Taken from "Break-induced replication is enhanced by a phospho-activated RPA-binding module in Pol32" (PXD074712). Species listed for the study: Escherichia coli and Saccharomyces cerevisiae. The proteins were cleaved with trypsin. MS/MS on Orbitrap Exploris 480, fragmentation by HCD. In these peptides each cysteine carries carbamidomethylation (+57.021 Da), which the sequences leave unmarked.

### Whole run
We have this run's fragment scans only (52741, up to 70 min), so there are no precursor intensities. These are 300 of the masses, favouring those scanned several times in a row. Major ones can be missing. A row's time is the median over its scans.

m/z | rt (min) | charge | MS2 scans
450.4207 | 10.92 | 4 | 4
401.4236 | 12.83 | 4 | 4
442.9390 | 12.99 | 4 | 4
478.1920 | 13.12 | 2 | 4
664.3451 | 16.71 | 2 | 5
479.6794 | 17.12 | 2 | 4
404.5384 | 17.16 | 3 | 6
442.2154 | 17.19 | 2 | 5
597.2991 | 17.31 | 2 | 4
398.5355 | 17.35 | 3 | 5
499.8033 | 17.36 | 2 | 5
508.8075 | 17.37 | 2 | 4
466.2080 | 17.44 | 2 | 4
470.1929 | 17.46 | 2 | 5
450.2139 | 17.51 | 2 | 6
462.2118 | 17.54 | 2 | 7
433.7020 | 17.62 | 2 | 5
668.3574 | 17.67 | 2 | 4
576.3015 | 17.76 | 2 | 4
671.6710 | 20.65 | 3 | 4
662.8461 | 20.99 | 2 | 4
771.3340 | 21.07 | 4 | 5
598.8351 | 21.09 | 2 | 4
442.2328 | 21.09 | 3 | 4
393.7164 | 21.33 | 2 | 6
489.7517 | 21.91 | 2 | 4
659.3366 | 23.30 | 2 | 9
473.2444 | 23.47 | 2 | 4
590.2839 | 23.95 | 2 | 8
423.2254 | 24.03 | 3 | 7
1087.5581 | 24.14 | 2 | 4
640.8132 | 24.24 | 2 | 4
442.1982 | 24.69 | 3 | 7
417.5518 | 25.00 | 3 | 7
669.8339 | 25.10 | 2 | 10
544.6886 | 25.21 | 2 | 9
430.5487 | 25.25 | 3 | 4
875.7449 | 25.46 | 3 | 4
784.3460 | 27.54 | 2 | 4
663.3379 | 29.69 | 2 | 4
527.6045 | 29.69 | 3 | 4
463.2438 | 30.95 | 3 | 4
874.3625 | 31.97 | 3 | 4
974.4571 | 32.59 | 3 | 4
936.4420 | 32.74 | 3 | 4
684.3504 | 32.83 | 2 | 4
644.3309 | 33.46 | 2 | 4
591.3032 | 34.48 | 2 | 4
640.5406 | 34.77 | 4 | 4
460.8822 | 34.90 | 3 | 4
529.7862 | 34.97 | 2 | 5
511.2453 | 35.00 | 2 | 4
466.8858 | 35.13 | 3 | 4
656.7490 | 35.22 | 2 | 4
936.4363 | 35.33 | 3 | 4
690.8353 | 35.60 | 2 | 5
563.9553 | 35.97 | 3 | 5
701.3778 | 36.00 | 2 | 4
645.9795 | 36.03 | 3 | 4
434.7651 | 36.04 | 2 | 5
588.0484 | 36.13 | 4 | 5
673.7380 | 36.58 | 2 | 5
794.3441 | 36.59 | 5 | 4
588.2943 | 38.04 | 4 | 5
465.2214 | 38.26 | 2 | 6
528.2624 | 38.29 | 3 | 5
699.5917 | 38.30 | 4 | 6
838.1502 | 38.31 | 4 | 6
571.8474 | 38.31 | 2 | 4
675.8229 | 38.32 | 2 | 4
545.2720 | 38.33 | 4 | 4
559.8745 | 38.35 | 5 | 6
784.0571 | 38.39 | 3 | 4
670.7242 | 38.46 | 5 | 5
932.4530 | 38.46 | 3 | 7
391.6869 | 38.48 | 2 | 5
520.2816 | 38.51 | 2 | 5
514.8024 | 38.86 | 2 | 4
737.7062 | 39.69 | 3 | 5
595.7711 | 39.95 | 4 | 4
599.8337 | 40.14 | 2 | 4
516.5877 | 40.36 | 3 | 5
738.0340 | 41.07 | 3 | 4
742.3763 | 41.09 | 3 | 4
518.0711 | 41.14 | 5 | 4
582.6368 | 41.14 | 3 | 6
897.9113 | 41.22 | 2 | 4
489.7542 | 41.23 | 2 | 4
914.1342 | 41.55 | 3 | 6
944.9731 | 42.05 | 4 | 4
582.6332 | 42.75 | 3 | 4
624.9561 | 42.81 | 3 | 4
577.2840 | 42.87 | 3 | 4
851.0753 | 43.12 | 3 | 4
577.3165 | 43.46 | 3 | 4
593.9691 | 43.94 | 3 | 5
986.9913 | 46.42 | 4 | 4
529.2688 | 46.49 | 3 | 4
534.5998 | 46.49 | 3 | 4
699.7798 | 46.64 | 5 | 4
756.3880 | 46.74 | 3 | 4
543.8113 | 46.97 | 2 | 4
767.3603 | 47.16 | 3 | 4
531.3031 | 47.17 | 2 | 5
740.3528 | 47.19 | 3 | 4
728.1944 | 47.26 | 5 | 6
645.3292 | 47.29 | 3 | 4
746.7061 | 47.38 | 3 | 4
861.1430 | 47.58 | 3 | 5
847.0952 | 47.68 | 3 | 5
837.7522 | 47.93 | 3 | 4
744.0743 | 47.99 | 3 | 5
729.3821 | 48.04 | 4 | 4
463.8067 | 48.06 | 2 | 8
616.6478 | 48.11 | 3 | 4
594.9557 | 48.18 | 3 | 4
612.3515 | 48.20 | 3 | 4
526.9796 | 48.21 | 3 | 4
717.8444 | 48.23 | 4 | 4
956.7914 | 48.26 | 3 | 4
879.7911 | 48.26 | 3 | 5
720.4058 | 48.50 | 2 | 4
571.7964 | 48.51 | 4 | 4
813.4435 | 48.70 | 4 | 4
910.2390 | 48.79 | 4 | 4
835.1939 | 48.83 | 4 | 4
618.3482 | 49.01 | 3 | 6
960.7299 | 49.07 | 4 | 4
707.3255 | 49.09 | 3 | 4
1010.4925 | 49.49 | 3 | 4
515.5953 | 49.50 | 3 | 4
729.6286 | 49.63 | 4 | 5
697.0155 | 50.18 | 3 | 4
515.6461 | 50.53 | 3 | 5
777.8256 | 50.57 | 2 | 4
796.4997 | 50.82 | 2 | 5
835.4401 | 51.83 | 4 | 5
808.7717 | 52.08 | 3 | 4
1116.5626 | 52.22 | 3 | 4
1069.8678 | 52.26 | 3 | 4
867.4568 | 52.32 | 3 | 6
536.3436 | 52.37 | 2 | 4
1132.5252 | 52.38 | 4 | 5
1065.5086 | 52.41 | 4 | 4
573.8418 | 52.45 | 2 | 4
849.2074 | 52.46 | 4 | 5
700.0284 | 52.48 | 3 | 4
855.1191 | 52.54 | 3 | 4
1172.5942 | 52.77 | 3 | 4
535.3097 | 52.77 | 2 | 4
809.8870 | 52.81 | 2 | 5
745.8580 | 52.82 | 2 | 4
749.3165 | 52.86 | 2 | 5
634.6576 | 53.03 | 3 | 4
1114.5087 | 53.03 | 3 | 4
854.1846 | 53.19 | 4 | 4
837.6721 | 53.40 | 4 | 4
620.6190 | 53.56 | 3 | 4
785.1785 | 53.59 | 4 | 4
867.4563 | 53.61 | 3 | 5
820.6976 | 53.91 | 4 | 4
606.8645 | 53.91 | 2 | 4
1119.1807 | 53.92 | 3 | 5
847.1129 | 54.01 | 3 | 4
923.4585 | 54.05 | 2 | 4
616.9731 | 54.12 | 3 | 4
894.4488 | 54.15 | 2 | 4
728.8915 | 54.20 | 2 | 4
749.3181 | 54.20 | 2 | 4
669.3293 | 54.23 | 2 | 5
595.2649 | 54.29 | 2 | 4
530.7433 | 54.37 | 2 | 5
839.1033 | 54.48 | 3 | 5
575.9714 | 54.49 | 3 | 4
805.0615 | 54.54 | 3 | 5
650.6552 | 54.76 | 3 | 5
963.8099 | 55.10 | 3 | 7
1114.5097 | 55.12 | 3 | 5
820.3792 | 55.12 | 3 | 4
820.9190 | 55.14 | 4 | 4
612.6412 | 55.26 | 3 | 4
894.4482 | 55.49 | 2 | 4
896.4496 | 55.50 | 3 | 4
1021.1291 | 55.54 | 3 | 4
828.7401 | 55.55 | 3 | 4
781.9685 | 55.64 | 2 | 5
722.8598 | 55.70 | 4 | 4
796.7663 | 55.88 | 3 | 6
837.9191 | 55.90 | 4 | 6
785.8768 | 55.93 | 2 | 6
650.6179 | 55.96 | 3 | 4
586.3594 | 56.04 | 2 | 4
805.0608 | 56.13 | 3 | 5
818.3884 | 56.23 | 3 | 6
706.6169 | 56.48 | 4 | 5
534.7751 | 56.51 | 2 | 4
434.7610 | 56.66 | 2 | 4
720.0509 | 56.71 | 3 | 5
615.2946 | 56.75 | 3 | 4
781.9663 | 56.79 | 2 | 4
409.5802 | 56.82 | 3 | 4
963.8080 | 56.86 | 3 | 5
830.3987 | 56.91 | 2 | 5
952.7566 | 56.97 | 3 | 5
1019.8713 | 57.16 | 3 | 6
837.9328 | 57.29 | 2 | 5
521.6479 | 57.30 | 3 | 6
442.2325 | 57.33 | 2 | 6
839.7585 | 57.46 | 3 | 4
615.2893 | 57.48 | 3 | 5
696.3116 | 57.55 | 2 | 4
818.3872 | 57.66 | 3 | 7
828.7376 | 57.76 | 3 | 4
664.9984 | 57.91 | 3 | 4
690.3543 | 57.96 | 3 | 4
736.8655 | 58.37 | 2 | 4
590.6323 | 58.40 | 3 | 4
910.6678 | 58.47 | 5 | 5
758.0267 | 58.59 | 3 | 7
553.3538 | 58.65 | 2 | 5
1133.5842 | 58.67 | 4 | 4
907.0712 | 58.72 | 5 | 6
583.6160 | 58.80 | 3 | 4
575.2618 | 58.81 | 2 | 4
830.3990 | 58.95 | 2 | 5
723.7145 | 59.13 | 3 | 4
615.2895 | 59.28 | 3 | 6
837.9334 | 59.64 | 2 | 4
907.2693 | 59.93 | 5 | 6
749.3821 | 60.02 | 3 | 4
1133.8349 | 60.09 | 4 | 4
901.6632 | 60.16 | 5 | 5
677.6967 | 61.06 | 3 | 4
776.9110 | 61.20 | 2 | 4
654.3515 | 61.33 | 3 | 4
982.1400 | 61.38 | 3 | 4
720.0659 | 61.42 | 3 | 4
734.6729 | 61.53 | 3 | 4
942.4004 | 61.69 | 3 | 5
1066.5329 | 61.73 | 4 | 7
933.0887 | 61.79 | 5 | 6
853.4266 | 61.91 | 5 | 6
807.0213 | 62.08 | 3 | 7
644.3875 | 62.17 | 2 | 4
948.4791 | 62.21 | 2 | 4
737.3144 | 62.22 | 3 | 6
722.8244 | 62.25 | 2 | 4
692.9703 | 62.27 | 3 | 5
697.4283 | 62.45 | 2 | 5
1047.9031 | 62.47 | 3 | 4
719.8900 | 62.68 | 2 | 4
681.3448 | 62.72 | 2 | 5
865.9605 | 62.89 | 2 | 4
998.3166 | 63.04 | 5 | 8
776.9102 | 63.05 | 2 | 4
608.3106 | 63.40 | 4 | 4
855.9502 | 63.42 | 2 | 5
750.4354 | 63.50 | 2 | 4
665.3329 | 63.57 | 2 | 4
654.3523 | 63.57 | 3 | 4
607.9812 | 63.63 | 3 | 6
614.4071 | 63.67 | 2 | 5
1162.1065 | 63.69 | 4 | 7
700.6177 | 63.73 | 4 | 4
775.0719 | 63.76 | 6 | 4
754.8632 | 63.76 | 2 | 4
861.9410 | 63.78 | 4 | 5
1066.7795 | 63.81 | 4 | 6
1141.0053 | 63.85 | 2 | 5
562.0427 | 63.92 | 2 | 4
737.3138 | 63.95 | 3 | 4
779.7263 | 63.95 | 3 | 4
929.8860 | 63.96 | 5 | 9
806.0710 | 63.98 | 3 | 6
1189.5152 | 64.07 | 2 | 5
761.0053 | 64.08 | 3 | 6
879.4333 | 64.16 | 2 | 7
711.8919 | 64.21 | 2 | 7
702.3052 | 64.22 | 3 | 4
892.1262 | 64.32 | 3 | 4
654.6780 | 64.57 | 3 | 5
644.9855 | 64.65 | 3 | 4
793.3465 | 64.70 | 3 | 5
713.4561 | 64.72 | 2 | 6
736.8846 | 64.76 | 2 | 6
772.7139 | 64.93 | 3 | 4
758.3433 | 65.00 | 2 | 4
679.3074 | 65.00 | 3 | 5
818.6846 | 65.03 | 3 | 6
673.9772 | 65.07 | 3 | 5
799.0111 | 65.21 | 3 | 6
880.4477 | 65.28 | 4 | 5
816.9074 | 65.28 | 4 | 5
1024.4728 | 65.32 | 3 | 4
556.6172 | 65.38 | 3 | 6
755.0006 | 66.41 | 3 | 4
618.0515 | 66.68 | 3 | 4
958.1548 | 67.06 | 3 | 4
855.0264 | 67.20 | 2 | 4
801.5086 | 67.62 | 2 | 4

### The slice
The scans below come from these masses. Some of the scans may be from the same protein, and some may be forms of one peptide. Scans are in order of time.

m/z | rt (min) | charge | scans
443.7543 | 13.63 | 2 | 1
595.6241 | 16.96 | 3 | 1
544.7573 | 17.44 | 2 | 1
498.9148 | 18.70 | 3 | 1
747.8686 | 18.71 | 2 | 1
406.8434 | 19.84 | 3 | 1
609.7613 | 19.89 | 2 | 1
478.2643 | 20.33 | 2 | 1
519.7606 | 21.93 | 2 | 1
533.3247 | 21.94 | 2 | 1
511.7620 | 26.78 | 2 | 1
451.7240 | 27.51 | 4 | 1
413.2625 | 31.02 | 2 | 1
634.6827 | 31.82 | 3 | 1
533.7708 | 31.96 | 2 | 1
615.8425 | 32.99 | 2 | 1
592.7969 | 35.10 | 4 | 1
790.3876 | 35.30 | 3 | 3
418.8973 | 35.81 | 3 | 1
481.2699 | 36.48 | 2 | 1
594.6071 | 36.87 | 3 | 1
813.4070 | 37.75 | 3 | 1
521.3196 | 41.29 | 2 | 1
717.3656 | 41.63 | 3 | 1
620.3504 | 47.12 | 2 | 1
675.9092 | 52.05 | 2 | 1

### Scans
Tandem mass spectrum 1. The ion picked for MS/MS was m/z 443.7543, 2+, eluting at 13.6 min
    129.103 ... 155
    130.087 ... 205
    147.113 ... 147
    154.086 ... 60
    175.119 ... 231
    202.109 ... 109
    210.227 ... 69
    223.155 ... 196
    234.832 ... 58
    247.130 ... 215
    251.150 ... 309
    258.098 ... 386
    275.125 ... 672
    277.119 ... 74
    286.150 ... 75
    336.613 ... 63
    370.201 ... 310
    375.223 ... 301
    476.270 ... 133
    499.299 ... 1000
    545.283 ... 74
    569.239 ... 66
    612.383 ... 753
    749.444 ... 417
Peak identities: 175.119 y1+, 223.155 internal HL-CO, 247.130 a2+, 251.150 internal HL, 275.125 b2+, 286.150 y2-NH3+, 370.201 b3-H2O+, 375.223 y6++, 499.299 y4+, 612.383 y5+, 749.444 y6+
Ranking: {"HHLPVQR": 0.98}

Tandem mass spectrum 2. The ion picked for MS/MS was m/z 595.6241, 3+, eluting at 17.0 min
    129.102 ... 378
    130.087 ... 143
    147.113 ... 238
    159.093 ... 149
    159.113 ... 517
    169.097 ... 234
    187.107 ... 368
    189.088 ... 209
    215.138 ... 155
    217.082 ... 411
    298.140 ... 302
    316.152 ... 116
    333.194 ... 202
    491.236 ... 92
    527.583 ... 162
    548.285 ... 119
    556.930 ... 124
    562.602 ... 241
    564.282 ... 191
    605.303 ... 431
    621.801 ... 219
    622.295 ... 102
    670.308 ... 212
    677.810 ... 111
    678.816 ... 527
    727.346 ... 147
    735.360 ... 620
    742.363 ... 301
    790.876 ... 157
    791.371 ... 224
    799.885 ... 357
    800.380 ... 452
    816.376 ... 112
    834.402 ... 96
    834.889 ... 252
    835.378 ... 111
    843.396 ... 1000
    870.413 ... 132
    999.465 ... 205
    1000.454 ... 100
Peak identities: 129.102 y1-H2O+, 130.087 y1-NH3+, 147.113 y1+, 159.093 immonium W, 159.113 a2+, 169.097 b2-H2O+, 187.107 b2+, 189.088 internal SE-CO, 217.082 internal SE, 298.140 b3-H2O+, 316.152 b3+, 333.194 y2+, 491.236 y8-H2O++, 548.285 y4+, 562.602 y14+++, 564.282 y9++, 605.303 y5+, 621.801 y10++, 670.308 y11-NH3++, 678.816 y11++, 735.360 y12++, 742.363 y6+, 790.876 y13-H2O++, 791.371 y13-NH3++, 799.885 y13++, 800.380 y13++ 13C, 834.402 y14-H2O++, 834.889 y14-NH3++, 843.396 y14++, 870.413 y7+, 999.465 y8+
Ranking: {"VSELNDKEQHGSQWK": 0.99}

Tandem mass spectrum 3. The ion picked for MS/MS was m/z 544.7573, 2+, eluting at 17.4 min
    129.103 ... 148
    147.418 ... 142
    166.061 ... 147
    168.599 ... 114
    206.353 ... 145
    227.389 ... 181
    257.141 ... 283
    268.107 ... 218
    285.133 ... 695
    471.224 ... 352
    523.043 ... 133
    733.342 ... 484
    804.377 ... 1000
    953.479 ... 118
Peak identities: 257.141 a2+, 285.133 b2+, 471.224 y8++, 804.377 y7+
Ranking: {"FHESGNLER": 0.90}

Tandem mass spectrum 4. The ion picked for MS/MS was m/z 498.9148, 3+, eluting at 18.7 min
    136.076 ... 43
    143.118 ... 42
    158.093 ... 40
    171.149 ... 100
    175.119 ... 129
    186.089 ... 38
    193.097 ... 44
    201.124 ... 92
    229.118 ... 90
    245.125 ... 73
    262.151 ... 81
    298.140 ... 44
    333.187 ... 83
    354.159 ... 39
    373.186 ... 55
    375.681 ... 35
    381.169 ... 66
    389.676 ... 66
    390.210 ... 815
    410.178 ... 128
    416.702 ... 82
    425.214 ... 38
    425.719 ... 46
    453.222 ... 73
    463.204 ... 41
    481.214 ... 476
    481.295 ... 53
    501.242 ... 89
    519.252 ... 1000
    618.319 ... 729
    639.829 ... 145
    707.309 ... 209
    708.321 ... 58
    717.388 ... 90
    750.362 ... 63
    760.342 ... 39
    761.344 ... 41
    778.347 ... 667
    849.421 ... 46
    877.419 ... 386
Peak identities: 158.093 a2+, 175.119 y1+, 186.089 b2+, 201.124 internal VE-CO, 229.118 internal VE, 245.125 a3+, 262.151 y2+, 298.140 internal APE, 333.187 y3+, 354.159 b7++, 373.186 y4-NH3+, 381.169 b8-NH3++, 389.676 b8++, 390.210 y4+, 410.178 b4+, 453.222 a5+, 463.204 b5-H2O+, 481.214 b5+, 501.242 y5-H2O+, 519.252 y5+, 618.319 y6+, 707.309 b7+, 717.388 y7+, 760.342 b8-H2O+, 778.347 b8+, 849.421 a9+, 877.419 b9+
Ranking: {"ANSHAPEAVVEGASR": 0.99}

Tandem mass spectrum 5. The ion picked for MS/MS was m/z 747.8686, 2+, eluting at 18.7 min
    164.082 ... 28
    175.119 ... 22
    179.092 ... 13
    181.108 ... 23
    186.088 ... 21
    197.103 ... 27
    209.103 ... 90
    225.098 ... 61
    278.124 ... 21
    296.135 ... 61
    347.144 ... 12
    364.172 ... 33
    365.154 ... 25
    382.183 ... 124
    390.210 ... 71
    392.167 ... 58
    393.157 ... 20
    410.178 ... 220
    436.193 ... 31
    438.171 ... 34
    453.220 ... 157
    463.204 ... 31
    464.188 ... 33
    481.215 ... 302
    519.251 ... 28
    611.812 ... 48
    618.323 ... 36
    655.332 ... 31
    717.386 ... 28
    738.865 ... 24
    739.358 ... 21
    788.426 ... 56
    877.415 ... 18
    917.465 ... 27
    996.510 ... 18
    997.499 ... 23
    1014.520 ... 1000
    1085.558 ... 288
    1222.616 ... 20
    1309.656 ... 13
The same neutral mass as scan 4, in a different charge state and at about the same time. Recurring here: that scan's b4+, b5+, b9+, y1+, y4+, y5+, y6+ and y7+.
Peak identities: 175.119 y1+, 181.108 internal HA-CO, 186.088 b2+, 197.103 internal SH-CO, 209.103 internal HA, 225.098 internal SH, 278.124 internal SHA-H2O, 296.135 internal SHA, 382.183 a4+, 390.210 y4+, 392.167 b4-H2O+, 410.178 b4+, 453.220 a5+, 463.204 b5-H2O+, 464.188 b5-NH3+, 481.215 b5+, 519.251 y5+, 611.812 y12++, 618.323 y6+, 655.332 y13++, 717.386 y7+, 738.865 parent-H2O++, 739.358 parent-NH3++, 788.426 y8+, 877.415 b9+, 917.465 y9+, 996.510 y10-H2O+, 997.499 y10-NH3+, 1014.520 y10+, 1085.558 y11+, 1222.616 y12+, 1309.656 y13+
Ranking: {"ANSHAPEAVVEGASR": 0.99}

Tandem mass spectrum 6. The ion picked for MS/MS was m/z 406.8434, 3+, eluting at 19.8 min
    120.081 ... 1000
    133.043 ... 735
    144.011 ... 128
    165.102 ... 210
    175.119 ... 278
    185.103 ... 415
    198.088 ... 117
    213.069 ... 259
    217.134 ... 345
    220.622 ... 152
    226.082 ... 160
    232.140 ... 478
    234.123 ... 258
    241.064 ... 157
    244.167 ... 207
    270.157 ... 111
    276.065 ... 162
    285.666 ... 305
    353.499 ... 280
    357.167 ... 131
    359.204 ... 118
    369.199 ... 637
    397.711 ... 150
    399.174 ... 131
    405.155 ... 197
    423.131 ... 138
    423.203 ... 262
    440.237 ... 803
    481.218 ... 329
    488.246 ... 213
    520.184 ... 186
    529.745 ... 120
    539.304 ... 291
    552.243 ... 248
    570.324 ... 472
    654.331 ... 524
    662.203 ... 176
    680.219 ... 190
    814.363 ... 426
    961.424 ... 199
Peak identities: 120.081 immonium F, 133.043 a1+, 175.119 y1+, 185.103 y3++, 220.622 y4++, 232.140 y2+, 270.157 y5++, 276.065 internal CD, 353.499 y9+++, 369.199 y3+, 399.174 y7-NH3++, 405.155 b3+, 423.131 internal FCD, 440.237 y4+, 481.218 y8++, 520.184 internal PFCD, 529.745 y9++, 539.304 y5+, 654.331 y6+, 662.203 b5-H2O+, 680.219 b5+, 814.363 y7+, 961.424 y8+
Ranking: {"CPFCDVAHGR": 0.99}

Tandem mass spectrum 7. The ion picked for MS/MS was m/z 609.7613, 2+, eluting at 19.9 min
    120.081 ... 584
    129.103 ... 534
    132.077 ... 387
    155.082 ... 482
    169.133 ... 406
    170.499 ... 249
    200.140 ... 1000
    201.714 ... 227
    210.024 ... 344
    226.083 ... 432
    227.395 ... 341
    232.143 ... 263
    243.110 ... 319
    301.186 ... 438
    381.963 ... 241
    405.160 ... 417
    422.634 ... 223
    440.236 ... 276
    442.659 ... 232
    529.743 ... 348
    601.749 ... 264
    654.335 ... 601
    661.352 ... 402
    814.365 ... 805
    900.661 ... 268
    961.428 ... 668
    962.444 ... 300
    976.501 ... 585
Same neutral mass as scan 6, in a different charge state and at about the same time. Recurring here: scan 6's b3+, y2+, y4+, y6+, y7+, y8+ and y9++.
Peak identities: 120.081 immonium F, 232.143 y2+, 405.160 b3+, 440.236 y4+, 529.743 y9++, 654.335 y6+, 814.365 y7+, 961.428 y8+
Ranking: {"CPFCDVAHGR": 0.99}

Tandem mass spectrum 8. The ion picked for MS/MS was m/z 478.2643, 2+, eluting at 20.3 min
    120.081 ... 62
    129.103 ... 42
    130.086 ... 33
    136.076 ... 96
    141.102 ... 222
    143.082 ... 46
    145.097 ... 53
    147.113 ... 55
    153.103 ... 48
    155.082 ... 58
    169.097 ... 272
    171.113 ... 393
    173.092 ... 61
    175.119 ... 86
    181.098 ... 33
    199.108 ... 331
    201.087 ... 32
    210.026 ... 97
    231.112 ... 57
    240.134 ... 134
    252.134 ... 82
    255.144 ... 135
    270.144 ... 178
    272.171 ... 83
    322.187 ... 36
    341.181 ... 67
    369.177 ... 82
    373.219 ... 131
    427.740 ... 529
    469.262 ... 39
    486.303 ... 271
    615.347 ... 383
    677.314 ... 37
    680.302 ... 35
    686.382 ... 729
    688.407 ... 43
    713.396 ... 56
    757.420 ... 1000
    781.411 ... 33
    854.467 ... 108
Peak identities: 141.102 internal PA-CO, 143.082 internal AA, 169.097 internal PA, 171.113 a2+, 173.092 internal AE-CO, 175.119 y1+, 181.098 b2-H2O+, 199.108 b2+, 201.087 internal AE, 240.134 internal PAA, 252.134 b3-H2O+, 255.144 y2-NH3+, 270.144 b3+, 272.171 y2+, 341.181 b4+, 369.177 internal PAAE, 373.219 y3+, 427.740 y8++, 469.262 parent-H2O++, 486.303 y4+, 615.347 y5+, 686.382 y6+, 757.420 y7+, 781.411 b8+, 854.467 y8+
Ranking: {"TPAAEITPR": 0.99}

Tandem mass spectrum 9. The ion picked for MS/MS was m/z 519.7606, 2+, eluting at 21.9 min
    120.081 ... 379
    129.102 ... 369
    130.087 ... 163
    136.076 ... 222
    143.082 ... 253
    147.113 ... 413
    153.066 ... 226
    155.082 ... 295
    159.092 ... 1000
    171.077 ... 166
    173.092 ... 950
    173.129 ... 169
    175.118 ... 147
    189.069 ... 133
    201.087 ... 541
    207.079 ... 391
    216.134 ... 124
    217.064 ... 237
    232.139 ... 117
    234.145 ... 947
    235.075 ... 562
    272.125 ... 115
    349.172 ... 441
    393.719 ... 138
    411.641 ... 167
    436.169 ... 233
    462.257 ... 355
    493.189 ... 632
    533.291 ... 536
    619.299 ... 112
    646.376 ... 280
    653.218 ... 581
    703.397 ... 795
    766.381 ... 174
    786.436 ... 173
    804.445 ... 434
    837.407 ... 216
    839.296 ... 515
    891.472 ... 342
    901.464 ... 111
Peak identities: 129.102 y1-H2O+, 130.087 y1-NH3+, 147.113 y1+, 171.077 b2-CH4SO+, 207.079 a2+, 216.134 y2-H2O+, 217.064 b2-H2O+, 234.145 y2+, 235.075 b2+, 272.125 b3-CH4SO+, 349.172 y3+, 393.719 y8-H2O++, 462.257 y4+, 533.291 y5+, 646.376 y6+, 703.397 y7+, 786.436 y8-H2O+, 804.445 y8+, 891.472 y9+
Ranking: {"M(+15.99)STGLALDSK": 0.99}

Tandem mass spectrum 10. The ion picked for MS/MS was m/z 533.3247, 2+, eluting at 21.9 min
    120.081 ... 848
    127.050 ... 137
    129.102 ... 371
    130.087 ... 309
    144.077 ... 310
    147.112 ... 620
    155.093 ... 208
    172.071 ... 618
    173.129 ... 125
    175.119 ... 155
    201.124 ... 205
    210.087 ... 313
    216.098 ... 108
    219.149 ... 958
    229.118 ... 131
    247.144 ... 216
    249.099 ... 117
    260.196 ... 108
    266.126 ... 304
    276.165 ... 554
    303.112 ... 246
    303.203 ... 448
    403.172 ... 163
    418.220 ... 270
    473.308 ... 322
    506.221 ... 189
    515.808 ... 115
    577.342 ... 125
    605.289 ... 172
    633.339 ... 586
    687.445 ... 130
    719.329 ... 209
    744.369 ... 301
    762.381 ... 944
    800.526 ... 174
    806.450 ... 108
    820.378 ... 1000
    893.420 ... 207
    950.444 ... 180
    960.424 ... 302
Peak identities: 129.102 y1-H2O+, 130.087 y1-NH3+, 147.112 y1+, 249.099 b2-NH3+, 260.196 y2+, 266.126 b2+, 577.342 b5+, 687.445 y6+, 800.526 y7+, 806.450 b7+
Ranking: {"HQLVVTQLK": 0.99}
Probably co-isolated: NGMECGIGVK, charge 2, m/z 532.75; its peaks: 172.071 b2+, 303.112 b3+, 303.203 y3+, 473.308 y5+, 633.339 y6+, 762.381 y7+, 893.420 y8+, 950.444 y9+

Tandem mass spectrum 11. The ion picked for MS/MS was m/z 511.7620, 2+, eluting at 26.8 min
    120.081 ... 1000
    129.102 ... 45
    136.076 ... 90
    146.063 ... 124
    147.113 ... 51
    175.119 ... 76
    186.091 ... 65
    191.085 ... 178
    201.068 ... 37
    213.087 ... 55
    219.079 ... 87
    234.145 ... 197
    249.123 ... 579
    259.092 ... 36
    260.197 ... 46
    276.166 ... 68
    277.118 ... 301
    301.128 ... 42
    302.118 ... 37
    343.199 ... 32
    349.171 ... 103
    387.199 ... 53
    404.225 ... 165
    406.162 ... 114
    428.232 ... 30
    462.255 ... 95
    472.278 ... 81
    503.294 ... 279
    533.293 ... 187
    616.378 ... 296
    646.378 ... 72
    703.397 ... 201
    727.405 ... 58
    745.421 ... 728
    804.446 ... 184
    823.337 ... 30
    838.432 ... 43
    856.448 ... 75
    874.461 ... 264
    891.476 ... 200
Compared with scan 9, this peptide measures about 16.00 Da lighter. Shared peaks include that scan's y2+, y3+, y4+, y5+, y6+, y7+, y8+ and y9+. Moved by the same mass: scan 9's b2+ to 219.079.
Peak identities: 129.102 y1-H2O+, 147.113 y1+, 191.085 a2+, 201.068 b2-H2O+, 219.079 b2+, 234.145 y2+, 302.118 b3-H2O+, 343.199 y7-H2O++, 349.171 y3+, 462.255 y4+, 533.293 y5+, 646.378 y6+, 703.397 y7+, 804.446 y8+, 891.476 y9+
Ranking: {"MSTGLALDSK": 0.99}
Probably co-isolated: FEELVQTR, charge 2, m/z 511.27; its peaks: 175.119 y1+, 276.166 y2+, 277.118 b2+, 404.225 y3+, 406.162 b3+, 503.294 y4+, 616.378 y5+, 745.421 y6+, 874.461 y7+

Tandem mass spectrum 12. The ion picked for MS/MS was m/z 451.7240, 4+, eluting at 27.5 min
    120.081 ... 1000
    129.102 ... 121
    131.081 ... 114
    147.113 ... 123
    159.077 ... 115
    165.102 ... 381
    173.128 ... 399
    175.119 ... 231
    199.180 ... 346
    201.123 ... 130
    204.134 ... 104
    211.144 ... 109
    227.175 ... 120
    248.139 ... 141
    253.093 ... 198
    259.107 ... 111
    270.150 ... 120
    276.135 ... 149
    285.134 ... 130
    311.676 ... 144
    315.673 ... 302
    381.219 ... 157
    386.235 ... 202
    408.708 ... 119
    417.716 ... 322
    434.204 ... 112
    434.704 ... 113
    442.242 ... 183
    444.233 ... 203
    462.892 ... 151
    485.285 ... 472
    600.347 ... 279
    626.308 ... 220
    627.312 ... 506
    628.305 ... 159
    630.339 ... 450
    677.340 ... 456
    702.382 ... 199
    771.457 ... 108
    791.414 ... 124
Peak identities: 120.081 immonium F, 131.081 a2+, 159.077 b2+, 175.119 y1+, 311.676 y5++, 408.708 y7-H2O++, 417.716 y7++, 485.285 y4+
Ranking: {"ASIFHIEGDPDHPVNR": 0.90}

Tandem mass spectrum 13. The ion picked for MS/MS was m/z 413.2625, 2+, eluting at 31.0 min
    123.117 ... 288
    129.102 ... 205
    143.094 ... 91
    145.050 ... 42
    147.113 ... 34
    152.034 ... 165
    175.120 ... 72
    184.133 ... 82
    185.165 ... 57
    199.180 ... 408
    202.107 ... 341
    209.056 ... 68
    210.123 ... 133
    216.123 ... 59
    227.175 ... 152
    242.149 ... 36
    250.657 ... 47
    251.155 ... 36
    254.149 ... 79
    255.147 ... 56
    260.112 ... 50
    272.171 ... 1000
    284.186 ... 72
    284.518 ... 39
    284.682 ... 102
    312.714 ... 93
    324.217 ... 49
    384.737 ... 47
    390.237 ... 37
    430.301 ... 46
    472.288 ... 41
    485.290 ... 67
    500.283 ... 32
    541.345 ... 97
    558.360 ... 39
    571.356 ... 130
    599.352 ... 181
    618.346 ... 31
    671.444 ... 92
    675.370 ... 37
Peak identities: 175.120 y1+, 199.180 a2+, 227.175 b2+, 255.147 y2-NH3+, 272.171 y2+, 500.283 y4+, 599.352 y5+
Ranking: {"LIVIDPR": 0.65, "another sequence or form": 0.35}

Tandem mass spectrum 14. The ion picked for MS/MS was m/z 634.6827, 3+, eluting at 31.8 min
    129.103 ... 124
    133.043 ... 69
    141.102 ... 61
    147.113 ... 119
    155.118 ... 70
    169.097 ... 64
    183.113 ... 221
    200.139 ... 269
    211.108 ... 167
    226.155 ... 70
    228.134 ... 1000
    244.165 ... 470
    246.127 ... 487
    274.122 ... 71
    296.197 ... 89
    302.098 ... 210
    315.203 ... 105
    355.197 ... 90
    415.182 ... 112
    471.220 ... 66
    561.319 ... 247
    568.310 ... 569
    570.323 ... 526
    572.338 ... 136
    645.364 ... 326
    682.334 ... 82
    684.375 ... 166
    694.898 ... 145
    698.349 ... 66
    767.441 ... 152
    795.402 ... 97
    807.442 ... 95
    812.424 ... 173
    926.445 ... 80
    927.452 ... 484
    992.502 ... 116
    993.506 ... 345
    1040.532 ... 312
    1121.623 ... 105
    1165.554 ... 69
Peak identities: 129.103 y1-H2O+, 147.113 y1+, 200.139 y2-H2O+, 296.197 internal VVP, 302.098 b3+, 355.197 internal PEK, 415.182 b4+, 561.319 y11++, 645.364 y13++, 694.898 y14++, 767.441 y8+, 1121.623 y11+
Ranking: {"N(+0.98)GELVVPAPEKPVPQGAAK": 0.90}

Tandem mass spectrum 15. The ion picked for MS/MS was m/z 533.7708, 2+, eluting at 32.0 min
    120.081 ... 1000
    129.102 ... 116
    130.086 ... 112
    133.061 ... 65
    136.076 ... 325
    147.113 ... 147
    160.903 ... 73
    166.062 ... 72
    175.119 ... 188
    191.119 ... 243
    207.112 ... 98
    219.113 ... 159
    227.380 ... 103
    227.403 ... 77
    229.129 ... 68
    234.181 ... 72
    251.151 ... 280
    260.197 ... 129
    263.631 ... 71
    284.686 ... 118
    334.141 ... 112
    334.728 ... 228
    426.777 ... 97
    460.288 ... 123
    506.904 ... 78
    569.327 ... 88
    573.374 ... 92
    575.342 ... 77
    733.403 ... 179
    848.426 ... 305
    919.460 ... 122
Peak identities: 120.081 immonium F, 175.119 y1+, 191.119 a2+, 219.113 b2+, 334.141 b3+, 460.288 y4+, 573.374 y5+, 733.403 y6+, 848.426 y7+, 919.460 y8+
Ranking: {"FADCITAIR": 0.99}

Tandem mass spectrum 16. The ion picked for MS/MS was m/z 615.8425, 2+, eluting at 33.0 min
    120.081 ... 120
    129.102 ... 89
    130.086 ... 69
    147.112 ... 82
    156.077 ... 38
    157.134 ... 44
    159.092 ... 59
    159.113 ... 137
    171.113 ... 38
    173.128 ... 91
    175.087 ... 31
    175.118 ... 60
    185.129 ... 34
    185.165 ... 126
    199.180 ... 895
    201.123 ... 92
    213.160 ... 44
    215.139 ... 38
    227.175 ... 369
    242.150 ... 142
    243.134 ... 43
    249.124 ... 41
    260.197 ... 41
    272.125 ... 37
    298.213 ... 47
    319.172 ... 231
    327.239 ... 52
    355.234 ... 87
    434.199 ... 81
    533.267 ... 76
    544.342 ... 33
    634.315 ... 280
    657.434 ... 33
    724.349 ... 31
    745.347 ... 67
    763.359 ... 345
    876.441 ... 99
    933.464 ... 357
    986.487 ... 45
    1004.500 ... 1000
Peak identities: 157.134 internal IA-CO, 171.113 internal GL, 173.128 internal TV-CO, 175.118 y1+, 185.129 internal IA, 199.180 a2+, 201.123 internal TV, 215.139 internal LE-CO, 227.175 b2+, 242.150 internal IAG, 243.134 internal LE, 298.213 b3+, 319.172 y3+, 327.239 a4+, 355.234 b4+, 434.199 y4+, 533.267 y5+, 634.315 y6+, 745.347 y7-H2O+, 763.359 y7+, 876.441 y8+, 933.464 y9+, 986.487 y10-H2O+, 1004.500 y10+
Ranking: {"LIAGLETVDSGR": 0.90}

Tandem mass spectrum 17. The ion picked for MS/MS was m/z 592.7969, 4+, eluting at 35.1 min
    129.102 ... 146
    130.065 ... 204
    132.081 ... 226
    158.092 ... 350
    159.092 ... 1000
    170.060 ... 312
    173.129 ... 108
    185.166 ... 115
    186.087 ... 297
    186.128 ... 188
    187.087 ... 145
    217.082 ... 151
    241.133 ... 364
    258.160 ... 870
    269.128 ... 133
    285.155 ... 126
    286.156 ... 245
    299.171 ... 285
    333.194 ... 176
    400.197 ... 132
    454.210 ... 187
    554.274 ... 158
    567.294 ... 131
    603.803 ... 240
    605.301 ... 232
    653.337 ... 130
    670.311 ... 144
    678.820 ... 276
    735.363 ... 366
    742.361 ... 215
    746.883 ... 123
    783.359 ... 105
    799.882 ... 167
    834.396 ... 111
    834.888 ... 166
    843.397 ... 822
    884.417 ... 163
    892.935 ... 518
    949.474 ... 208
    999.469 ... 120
Relative to scan 2, the neutral mass is about 583.31 Da heavier. Recurring here: scan 2's y2+, y5+, y6+, y8+, y11++, y12++, y13++ and y14++.
Peak identities: 129.102 y1-H2O+, 158.092 internal NA-CO, 159.092 immonium W, 186.087 internal NA, 217.082 internal SE, 258.160 a2+, 285.155 internal VNA, 286.156 b2+, 299.171 internal NAL, 333.194 y2+, 400.197 b3+, 454.210 b4-NH3+, 567.294 b5-NH3+, 605.301 y5+, 670.311 y11-NH3++, 678.820 y11++, 735.363 y12++, 742.361 y6+, 799.882 y13++, 834.396 y14-H2O++, 834.888 y14-NH3++, 843.397 y14++, 884.417 y15-NH3++, 892.935 y15++, 949.474 y16++, 999.469 y8+
Ranking: {"WVNALVSELNDKEQHGSQWK": 0.99}

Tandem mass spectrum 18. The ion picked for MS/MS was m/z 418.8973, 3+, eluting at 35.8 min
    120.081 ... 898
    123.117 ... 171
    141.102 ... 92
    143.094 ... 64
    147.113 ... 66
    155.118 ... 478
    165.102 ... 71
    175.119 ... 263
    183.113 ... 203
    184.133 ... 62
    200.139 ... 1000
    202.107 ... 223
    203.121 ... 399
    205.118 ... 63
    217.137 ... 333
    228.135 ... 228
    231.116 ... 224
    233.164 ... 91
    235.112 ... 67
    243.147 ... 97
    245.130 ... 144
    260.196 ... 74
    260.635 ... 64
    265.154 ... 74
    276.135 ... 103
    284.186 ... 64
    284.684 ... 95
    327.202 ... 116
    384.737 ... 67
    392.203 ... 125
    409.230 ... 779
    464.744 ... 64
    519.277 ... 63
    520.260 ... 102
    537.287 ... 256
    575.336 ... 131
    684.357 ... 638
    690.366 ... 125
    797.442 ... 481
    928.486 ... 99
Peak identities: 120.081 immonium F, 175.119 y1+, 200.139 a2+, 203.121 internal VM-CO, 205.118 y3++, 217.137 internal ML-CO, 228.135 b2+, 231.116 internal VM, 245.130 internal ML, 260.635 y4-NH3++, 276.135 internal FQ, 327.202 b3+, 392.203 y3-NH3+, 409.230 y3+, 464.744 y7++, 519.277 y4-H2O+, 520.260 y4-NH3+, 537.287 y4+, 684.357 y5+, 797.442 y6+, 928.486 y7+
Ranking: {"NLVMLFQPHR": 0.99}

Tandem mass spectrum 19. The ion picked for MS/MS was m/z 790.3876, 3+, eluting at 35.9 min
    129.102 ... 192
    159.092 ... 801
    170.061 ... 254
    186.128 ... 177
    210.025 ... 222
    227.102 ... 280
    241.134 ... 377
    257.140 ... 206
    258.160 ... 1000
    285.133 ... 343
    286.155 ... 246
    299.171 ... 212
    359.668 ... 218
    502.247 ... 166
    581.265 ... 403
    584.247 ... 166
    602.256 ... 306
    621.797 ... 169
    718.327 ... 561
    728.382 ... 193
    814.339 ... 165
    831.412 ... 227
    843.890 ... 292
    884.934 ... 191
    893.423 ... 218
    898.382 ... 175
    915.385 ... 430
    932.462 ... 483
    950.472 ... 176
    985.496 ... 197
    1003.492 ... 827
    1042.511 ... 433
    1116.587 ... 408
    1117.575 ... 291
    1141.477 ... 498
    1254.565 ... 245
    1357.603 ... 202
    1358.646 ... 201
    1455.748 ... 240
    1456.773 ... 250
Against scan 17, the neutral mass is about 0.98 Da heavier. Shared peaks include scan 17's b2+. Shifted by that mass, divided by the ion's charge: that scan's y14++ to 843.890, y15++ to 893.423.
Peak identities: 129.102 y1-H2O+, 159.092 immonium W, 258.160 a2+, 286.155 b2+, 299.171 internal NAL, 621.797 y10++, 843.890 y14++, 893.423 y15++, 1042.511 y18++, 1357.603 y11+
Ranking: {"WVNALVSELN(+0.98)DKEQHGSQWK": 0.85, "another sequence or form": 0.15}

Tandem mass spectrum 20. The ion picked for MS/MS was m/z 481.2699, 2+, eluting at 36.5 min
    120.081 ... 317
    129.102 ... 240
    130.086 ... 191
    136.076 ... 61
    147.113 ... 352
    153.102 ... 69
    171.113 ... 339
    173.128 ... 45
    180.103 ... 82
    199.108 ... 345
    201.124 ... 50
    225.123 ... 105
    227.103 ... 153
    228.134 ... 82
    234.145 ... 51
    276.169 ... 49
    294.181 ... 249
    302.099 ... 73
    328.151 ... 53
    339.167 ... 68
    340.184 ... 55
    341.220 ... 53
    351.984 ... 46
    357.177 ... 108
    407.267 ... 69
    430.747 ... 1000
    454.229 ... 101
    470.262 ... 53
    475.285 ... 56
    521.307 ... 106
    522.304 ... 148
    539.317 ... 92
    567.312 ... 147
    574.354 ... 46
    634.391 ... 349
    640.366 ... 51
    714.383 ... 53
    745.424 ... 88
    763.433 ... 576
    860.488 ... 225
Peak identities: 120.081 immonium F, 129.102 y1-H2O+, 130.086 y1-NH3+, 147.113 y1+, 171.113 a2+, 199.108 b2+, 227.103 internal PE, 228.134 internal LN, 276.169 y2-H2O+, 294.181 y2+, 328.151 b3+, 339.167 internal ELN-H2O, 340.184 internal PEL, 341.220 internal LNL, 357.177 internal ELN, 407.267 y3+, 430.747 y7++, 454.229 internal PELN, 470.262 internal ELNL, 521.307 y4+, 567.312 internal PELNL, 634.391 y5+, 714.383 internal PELNLF, 745.424 y6-H2O+, 763.433 y6+, 860.488 y7+
Ranking: {"TPELNLFK": 0.99}

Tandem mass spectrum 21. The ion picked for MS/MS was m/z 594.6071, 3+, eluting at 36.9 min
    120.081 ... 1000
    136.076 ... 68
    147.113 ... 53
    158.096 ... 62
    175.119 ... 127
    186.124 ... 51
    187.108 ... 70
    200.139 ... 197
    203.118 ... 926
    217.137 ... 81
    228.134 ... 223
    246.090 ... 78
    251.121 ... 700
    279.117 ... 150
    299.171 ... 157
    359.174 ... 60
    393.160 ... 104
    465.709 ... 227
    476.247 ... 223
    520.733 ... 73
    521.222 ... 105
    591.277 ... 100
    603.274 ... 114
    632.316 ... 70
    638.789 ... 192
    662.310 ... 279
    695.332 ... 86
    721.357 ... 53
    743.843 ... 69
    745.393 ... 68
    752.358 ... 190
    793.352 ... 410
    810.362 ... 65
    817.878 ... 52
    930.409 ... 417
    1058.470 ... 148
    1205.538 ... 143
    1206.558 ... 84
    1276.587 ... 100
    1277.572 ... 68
Peak identities: 120.081 immonium F, 175.119 y1+, 200.139 internal NL-CO, 228.134 internal NL, 246.090 internal MN, 251.121 a2+, 279.117 b2+, 299.171 internal NLA, 359.174 internal MNL, 393.160 b3+, 465.709 y8++, 476.247 y4+, 520.733 y9-H2O++, 521.222 y9-NH3++, 591.277 y5+, 603.274 y10++, 638.789 y11++, 662.310 y6+, 695.332 y12++, 743.843 y13-NH3++, 752.358 y13++, 793.352 y7+, 817.878 y14++, 930.409 y8+, 1058.470 y9+, 1205.538 y10+, 1276.587 y11+
Ranking: {"FMNLAFQHMADTAER": 0.99}

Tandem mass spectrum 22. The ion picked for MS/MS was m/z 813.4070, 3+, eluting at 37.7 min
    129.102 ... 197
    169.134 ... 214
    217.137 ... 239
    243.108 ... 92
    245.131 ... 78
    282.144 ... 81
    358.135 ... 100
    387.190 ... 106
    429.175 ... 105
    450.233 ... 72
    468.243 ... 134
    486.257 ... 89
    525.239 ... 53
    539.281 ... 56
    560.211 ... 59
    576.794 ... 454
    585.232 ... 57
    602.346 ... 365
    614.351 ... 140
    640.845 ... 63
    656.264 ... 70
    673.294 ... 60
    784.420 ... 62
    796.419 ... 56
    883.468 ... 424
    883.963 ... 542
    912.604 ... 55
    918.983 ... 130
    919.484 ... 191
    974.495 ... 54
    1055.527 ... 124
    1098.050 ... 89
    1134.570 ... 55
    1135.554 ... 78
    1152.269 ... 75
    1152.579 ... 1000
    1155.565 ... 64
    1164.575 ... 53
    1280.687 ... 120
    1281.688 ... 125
Peak identities: 217.137 a2+, 243.108 internal NQ, 245.131 b2+, 282.144 internal PPS, 358.135 internal DNQ, 387.190 internal PTTS, 429.175 internal DNQA, 486.257 internal PTTSV, 576.794 y11++, 585.232 b5-NH3+, 602.346 y5+, 614.351 internal PTTSVK, 640.845 y12++, 656.264 b6-NH3+, 673.294 b6+, 784.420 y15++, 883.468 y17++, 883.963 y17++ 13C, 918.983 y18++, 919.484 y18++ 13C, 974.495 y19-NH3++, 1055.527 y10+, 1134.570 y11-H2O+, 1135.554 y11-NH3+, 1152.579 y11+, 1280.687 y12+, 1281.688 y12+ 13C
Ranking: {"LMDNQAPTTSVKPPSGPN(+0.98)GAWLR": 0.85, "another sequence or form": 0.15}

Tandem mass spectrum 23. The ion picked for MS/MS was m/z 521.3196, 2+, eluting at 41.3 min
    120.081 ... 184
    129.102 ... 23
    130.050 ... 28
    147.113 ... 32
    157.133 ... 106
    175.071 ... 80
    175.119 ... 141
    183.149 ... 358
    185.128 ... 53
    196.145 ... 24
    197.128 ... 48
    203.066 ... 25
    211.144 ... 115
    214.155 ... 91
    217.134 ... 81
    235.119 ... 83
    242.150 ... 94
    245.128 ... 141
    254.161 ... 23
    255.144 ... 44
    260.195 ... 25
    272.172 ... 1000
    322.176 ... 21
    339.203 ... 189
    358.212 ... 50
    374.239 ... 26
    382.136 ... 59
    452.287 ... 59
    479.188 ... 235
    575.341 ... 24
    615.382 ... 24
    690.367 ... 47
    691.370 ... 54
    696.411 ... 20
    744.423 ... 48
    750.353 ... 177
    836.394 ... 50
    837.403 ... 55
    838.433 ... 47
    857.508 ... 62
Peak identities: 129.102 y1-H2O+, 147.113 y1+, 157.133 a2+, 185.128 b2+, 374.239 y4+, 615.382 y6+, 744.423 y7+, 857.508 y8+
Ranking: {"ALLEQLGLGK": 0.90}

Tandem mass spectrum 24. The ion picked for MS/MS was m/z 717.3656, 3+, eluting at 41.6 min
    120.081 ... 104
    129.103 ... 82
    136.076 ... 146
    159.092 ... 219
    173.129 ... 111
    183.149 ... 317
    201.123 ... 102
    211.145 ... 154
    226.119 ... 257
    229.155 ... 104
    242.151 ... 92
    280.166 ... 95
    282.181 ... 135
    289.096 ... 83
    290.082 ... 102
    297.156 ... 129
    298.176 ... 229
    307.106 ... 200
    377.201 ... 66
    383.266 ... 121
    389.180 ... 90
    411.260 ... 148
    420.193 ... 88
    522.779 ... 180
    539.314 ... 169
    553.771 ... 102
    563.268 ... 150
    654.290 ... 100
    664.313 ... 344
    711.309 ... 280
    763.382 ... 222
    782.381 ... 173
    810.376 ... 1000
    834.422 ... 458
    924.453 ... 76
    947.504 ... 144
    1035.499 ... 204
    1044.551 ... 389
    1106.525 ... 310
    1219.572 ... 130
Peak identities: 129.103 y1-H2O+, 136.076 immonium Y, 173.129 internal VT-CO, 183.149 internal PL-CO, 201.123 internal VT, 211.145 internal PL, 226.119 internal PQ, 282.181 internal APL, 297.156 internal PQA, 377.201 y3+, 522.779 y10++, 539.314 internal PLAVTG, 553.771 b10++, 563.268 y5+, 654.290 b5+, 664.313 y6+, 711.309 b6+, 763.382 y7+, 782.381 a7+, 810.376 b7+, 834.422 y8+, 947.504 y9+, 1035.499 b9+, 1044.551 y10+, 1106.525 b10+
Ranking: {"(-17.03)-QIYEHGVPQAPLAVTGETEK": 0.99}

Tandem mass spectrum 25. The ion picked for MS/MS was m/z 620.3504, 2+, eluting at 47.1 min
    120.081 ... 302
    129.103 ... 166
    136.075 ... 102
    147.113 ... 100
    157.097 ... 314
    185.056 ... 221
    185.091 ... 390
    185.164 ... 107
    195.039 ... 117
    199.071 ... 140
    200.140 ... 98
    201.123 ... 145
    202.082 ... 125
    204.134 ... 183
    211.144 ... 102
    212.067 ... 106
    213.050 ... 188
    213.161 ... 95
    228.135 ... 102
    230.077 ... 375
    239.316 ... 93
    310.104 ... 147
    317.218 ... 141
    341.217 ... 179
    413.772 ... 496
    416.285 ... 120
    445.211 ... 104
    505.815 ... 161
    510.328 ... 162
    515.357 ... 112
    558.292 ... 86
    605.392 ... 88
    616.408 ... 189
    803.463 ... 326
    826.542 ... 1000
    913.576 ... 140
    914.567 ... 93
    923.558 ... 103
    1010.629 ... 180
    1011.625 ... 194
Peak identities: 129.103 y1-H2O+, 147.113 y1+, 157.097 internal PS-CO, 185.091 internal PS, 185.164 internal VL-CO, 201.123 internal TV, 202.082 a2+, 204.134 y2+, 211.144 internal PL, 212.067 b2-H2O+, 213.050 b2-NH3+, 213.161 internal VL, 230.077 b2+, 310.104 b3-NH3+, 317.218 y3+, 413.772 y8++, 416.285 y4+, 505.815 y10++, 510.328 internal PLTVV, 515.357 y5+, 616.408 y6+, 826.542 y8+, 913.576 y9+, 1010.629 y10+, 1011.625 y10+ 13C
Ranking: {"DNPSPLTVVLGK": 0.99}

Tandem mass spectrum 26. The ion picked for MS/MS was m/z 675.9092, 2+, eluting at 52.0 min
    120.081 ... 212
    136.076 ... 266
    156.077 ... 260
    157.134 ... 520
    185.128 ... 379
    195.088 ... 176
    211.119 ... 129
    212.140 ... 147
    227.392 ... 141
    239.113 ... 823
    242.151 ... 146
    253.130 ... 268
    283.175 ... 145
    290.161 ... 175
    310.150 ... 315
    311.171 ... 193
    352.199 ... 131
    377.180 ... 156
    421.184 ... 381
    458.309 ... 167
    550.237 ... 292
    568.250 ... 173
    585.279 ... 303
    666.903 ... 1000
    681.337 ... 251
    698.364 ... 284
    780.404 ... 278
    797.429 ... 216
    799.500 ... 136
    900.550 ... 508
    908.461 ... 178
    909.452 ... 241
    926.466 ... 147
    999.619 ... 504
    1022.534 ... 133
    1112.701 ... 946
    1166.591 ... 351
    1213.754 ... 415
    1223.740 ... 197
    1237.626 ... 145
Peak identities: 211.119 a2+, 239.113 b2+, 352.199 b3+, 458.309 y4+, 666.903 parent-H2O++, 799.500 y7+, 900.550 y8+, 999.619 y9+, 1112.701 y10+, 1213.754 y11+
Ranking: {"HTLVTVLEGLLR": 0.99}

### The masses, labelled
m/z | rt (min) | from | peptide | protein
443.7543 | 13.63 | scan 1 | HHLPVQR | lipA
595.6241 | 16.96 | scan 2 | VSELNDKEQHGSQWK | gyrB
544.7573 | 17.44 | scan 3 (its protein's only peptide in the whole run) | FHESGNLER | TRM12 (rests on one peptide)
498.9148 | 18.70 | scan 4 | ANSHAPEAVVEGASR | tolQ
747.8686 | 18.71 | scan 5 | ANSHAPEAVVEGASR | tolQ
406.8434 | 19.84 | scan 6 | CPFCDVAHGR | lipA
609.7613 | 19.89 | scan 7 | CPFCDVAHGR | lipA
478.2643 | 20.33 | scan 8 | TPAAEITPR | potA
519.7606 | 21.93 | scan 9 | M(+15.99)STGLALDSK | yncE
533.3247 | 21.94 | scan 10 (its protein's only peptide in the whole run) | HQLVVTQLK | fetB (rests on one peptide)
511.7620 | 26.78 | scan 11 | MSTGLALDSK | yncE
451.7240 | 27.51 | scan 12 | ASIFHIEGDPDHPVNR | fdoG
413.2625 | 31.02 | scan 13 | LIVIDPR (uncertain) | fdoG, if the peptide is right
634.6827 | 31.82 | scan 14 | N(+0.98)GELVVPAPEKPVPQGAAK | gcd
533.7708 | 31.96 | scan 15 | FADCITAIR | lipA
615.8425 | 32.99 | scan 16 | LIAGLETVDSGR | potA
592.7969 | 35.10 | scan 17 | WVNALVSELNDKEQHGSQWK | gyrB
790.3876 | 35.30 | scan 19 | WVNALVSELN(+0.98)DKEQHGSQWK | gyrB
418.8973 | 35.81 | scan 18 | NLVMLFQPHR | murC
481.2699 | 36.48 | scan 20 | TPELNLFK | zwf
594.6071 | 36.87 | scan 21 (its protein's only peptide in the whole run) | FMNLAFQHMADTAER | yecA (rests on one peptide)
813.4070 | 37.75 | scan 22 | LMDNQAPTTSVKPPSGPN(+0.98)GAWLR | mltB
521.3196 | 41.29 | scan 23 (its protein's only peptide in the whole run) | ALLEQLGLGK | ybbA (rests on one peptide)
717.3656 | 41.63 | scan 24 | (-17.03)-QIYEHGVPQAPLAVTGETEK | gyrB
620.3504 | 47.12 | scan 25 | DNPSPLTVVLGK | ftsK
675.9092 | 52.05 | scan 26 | HTLVTVLEGLLR | valS

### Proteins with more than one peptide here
- Scans 1, 6, 7 and 15: 3 peptides of Lipoyl synthase (lipA, P60718). These scans cover residues 98-107, 149-157 and 271-277 of its 321 residues.
- Scans 2, 17, 19 and 24: 3 peptides of DNA gyrase subunit B (gyrB, P0AES7). These scans cover residues 143-162 and 629-648 of its 804 residues.
- Scans 8 and 16: 2 peptides of Spermidine/putrescine import ATP-binding protein PotA (potA, P69876). These scans cover residues 62-73 and 119-127 of its 378 residues.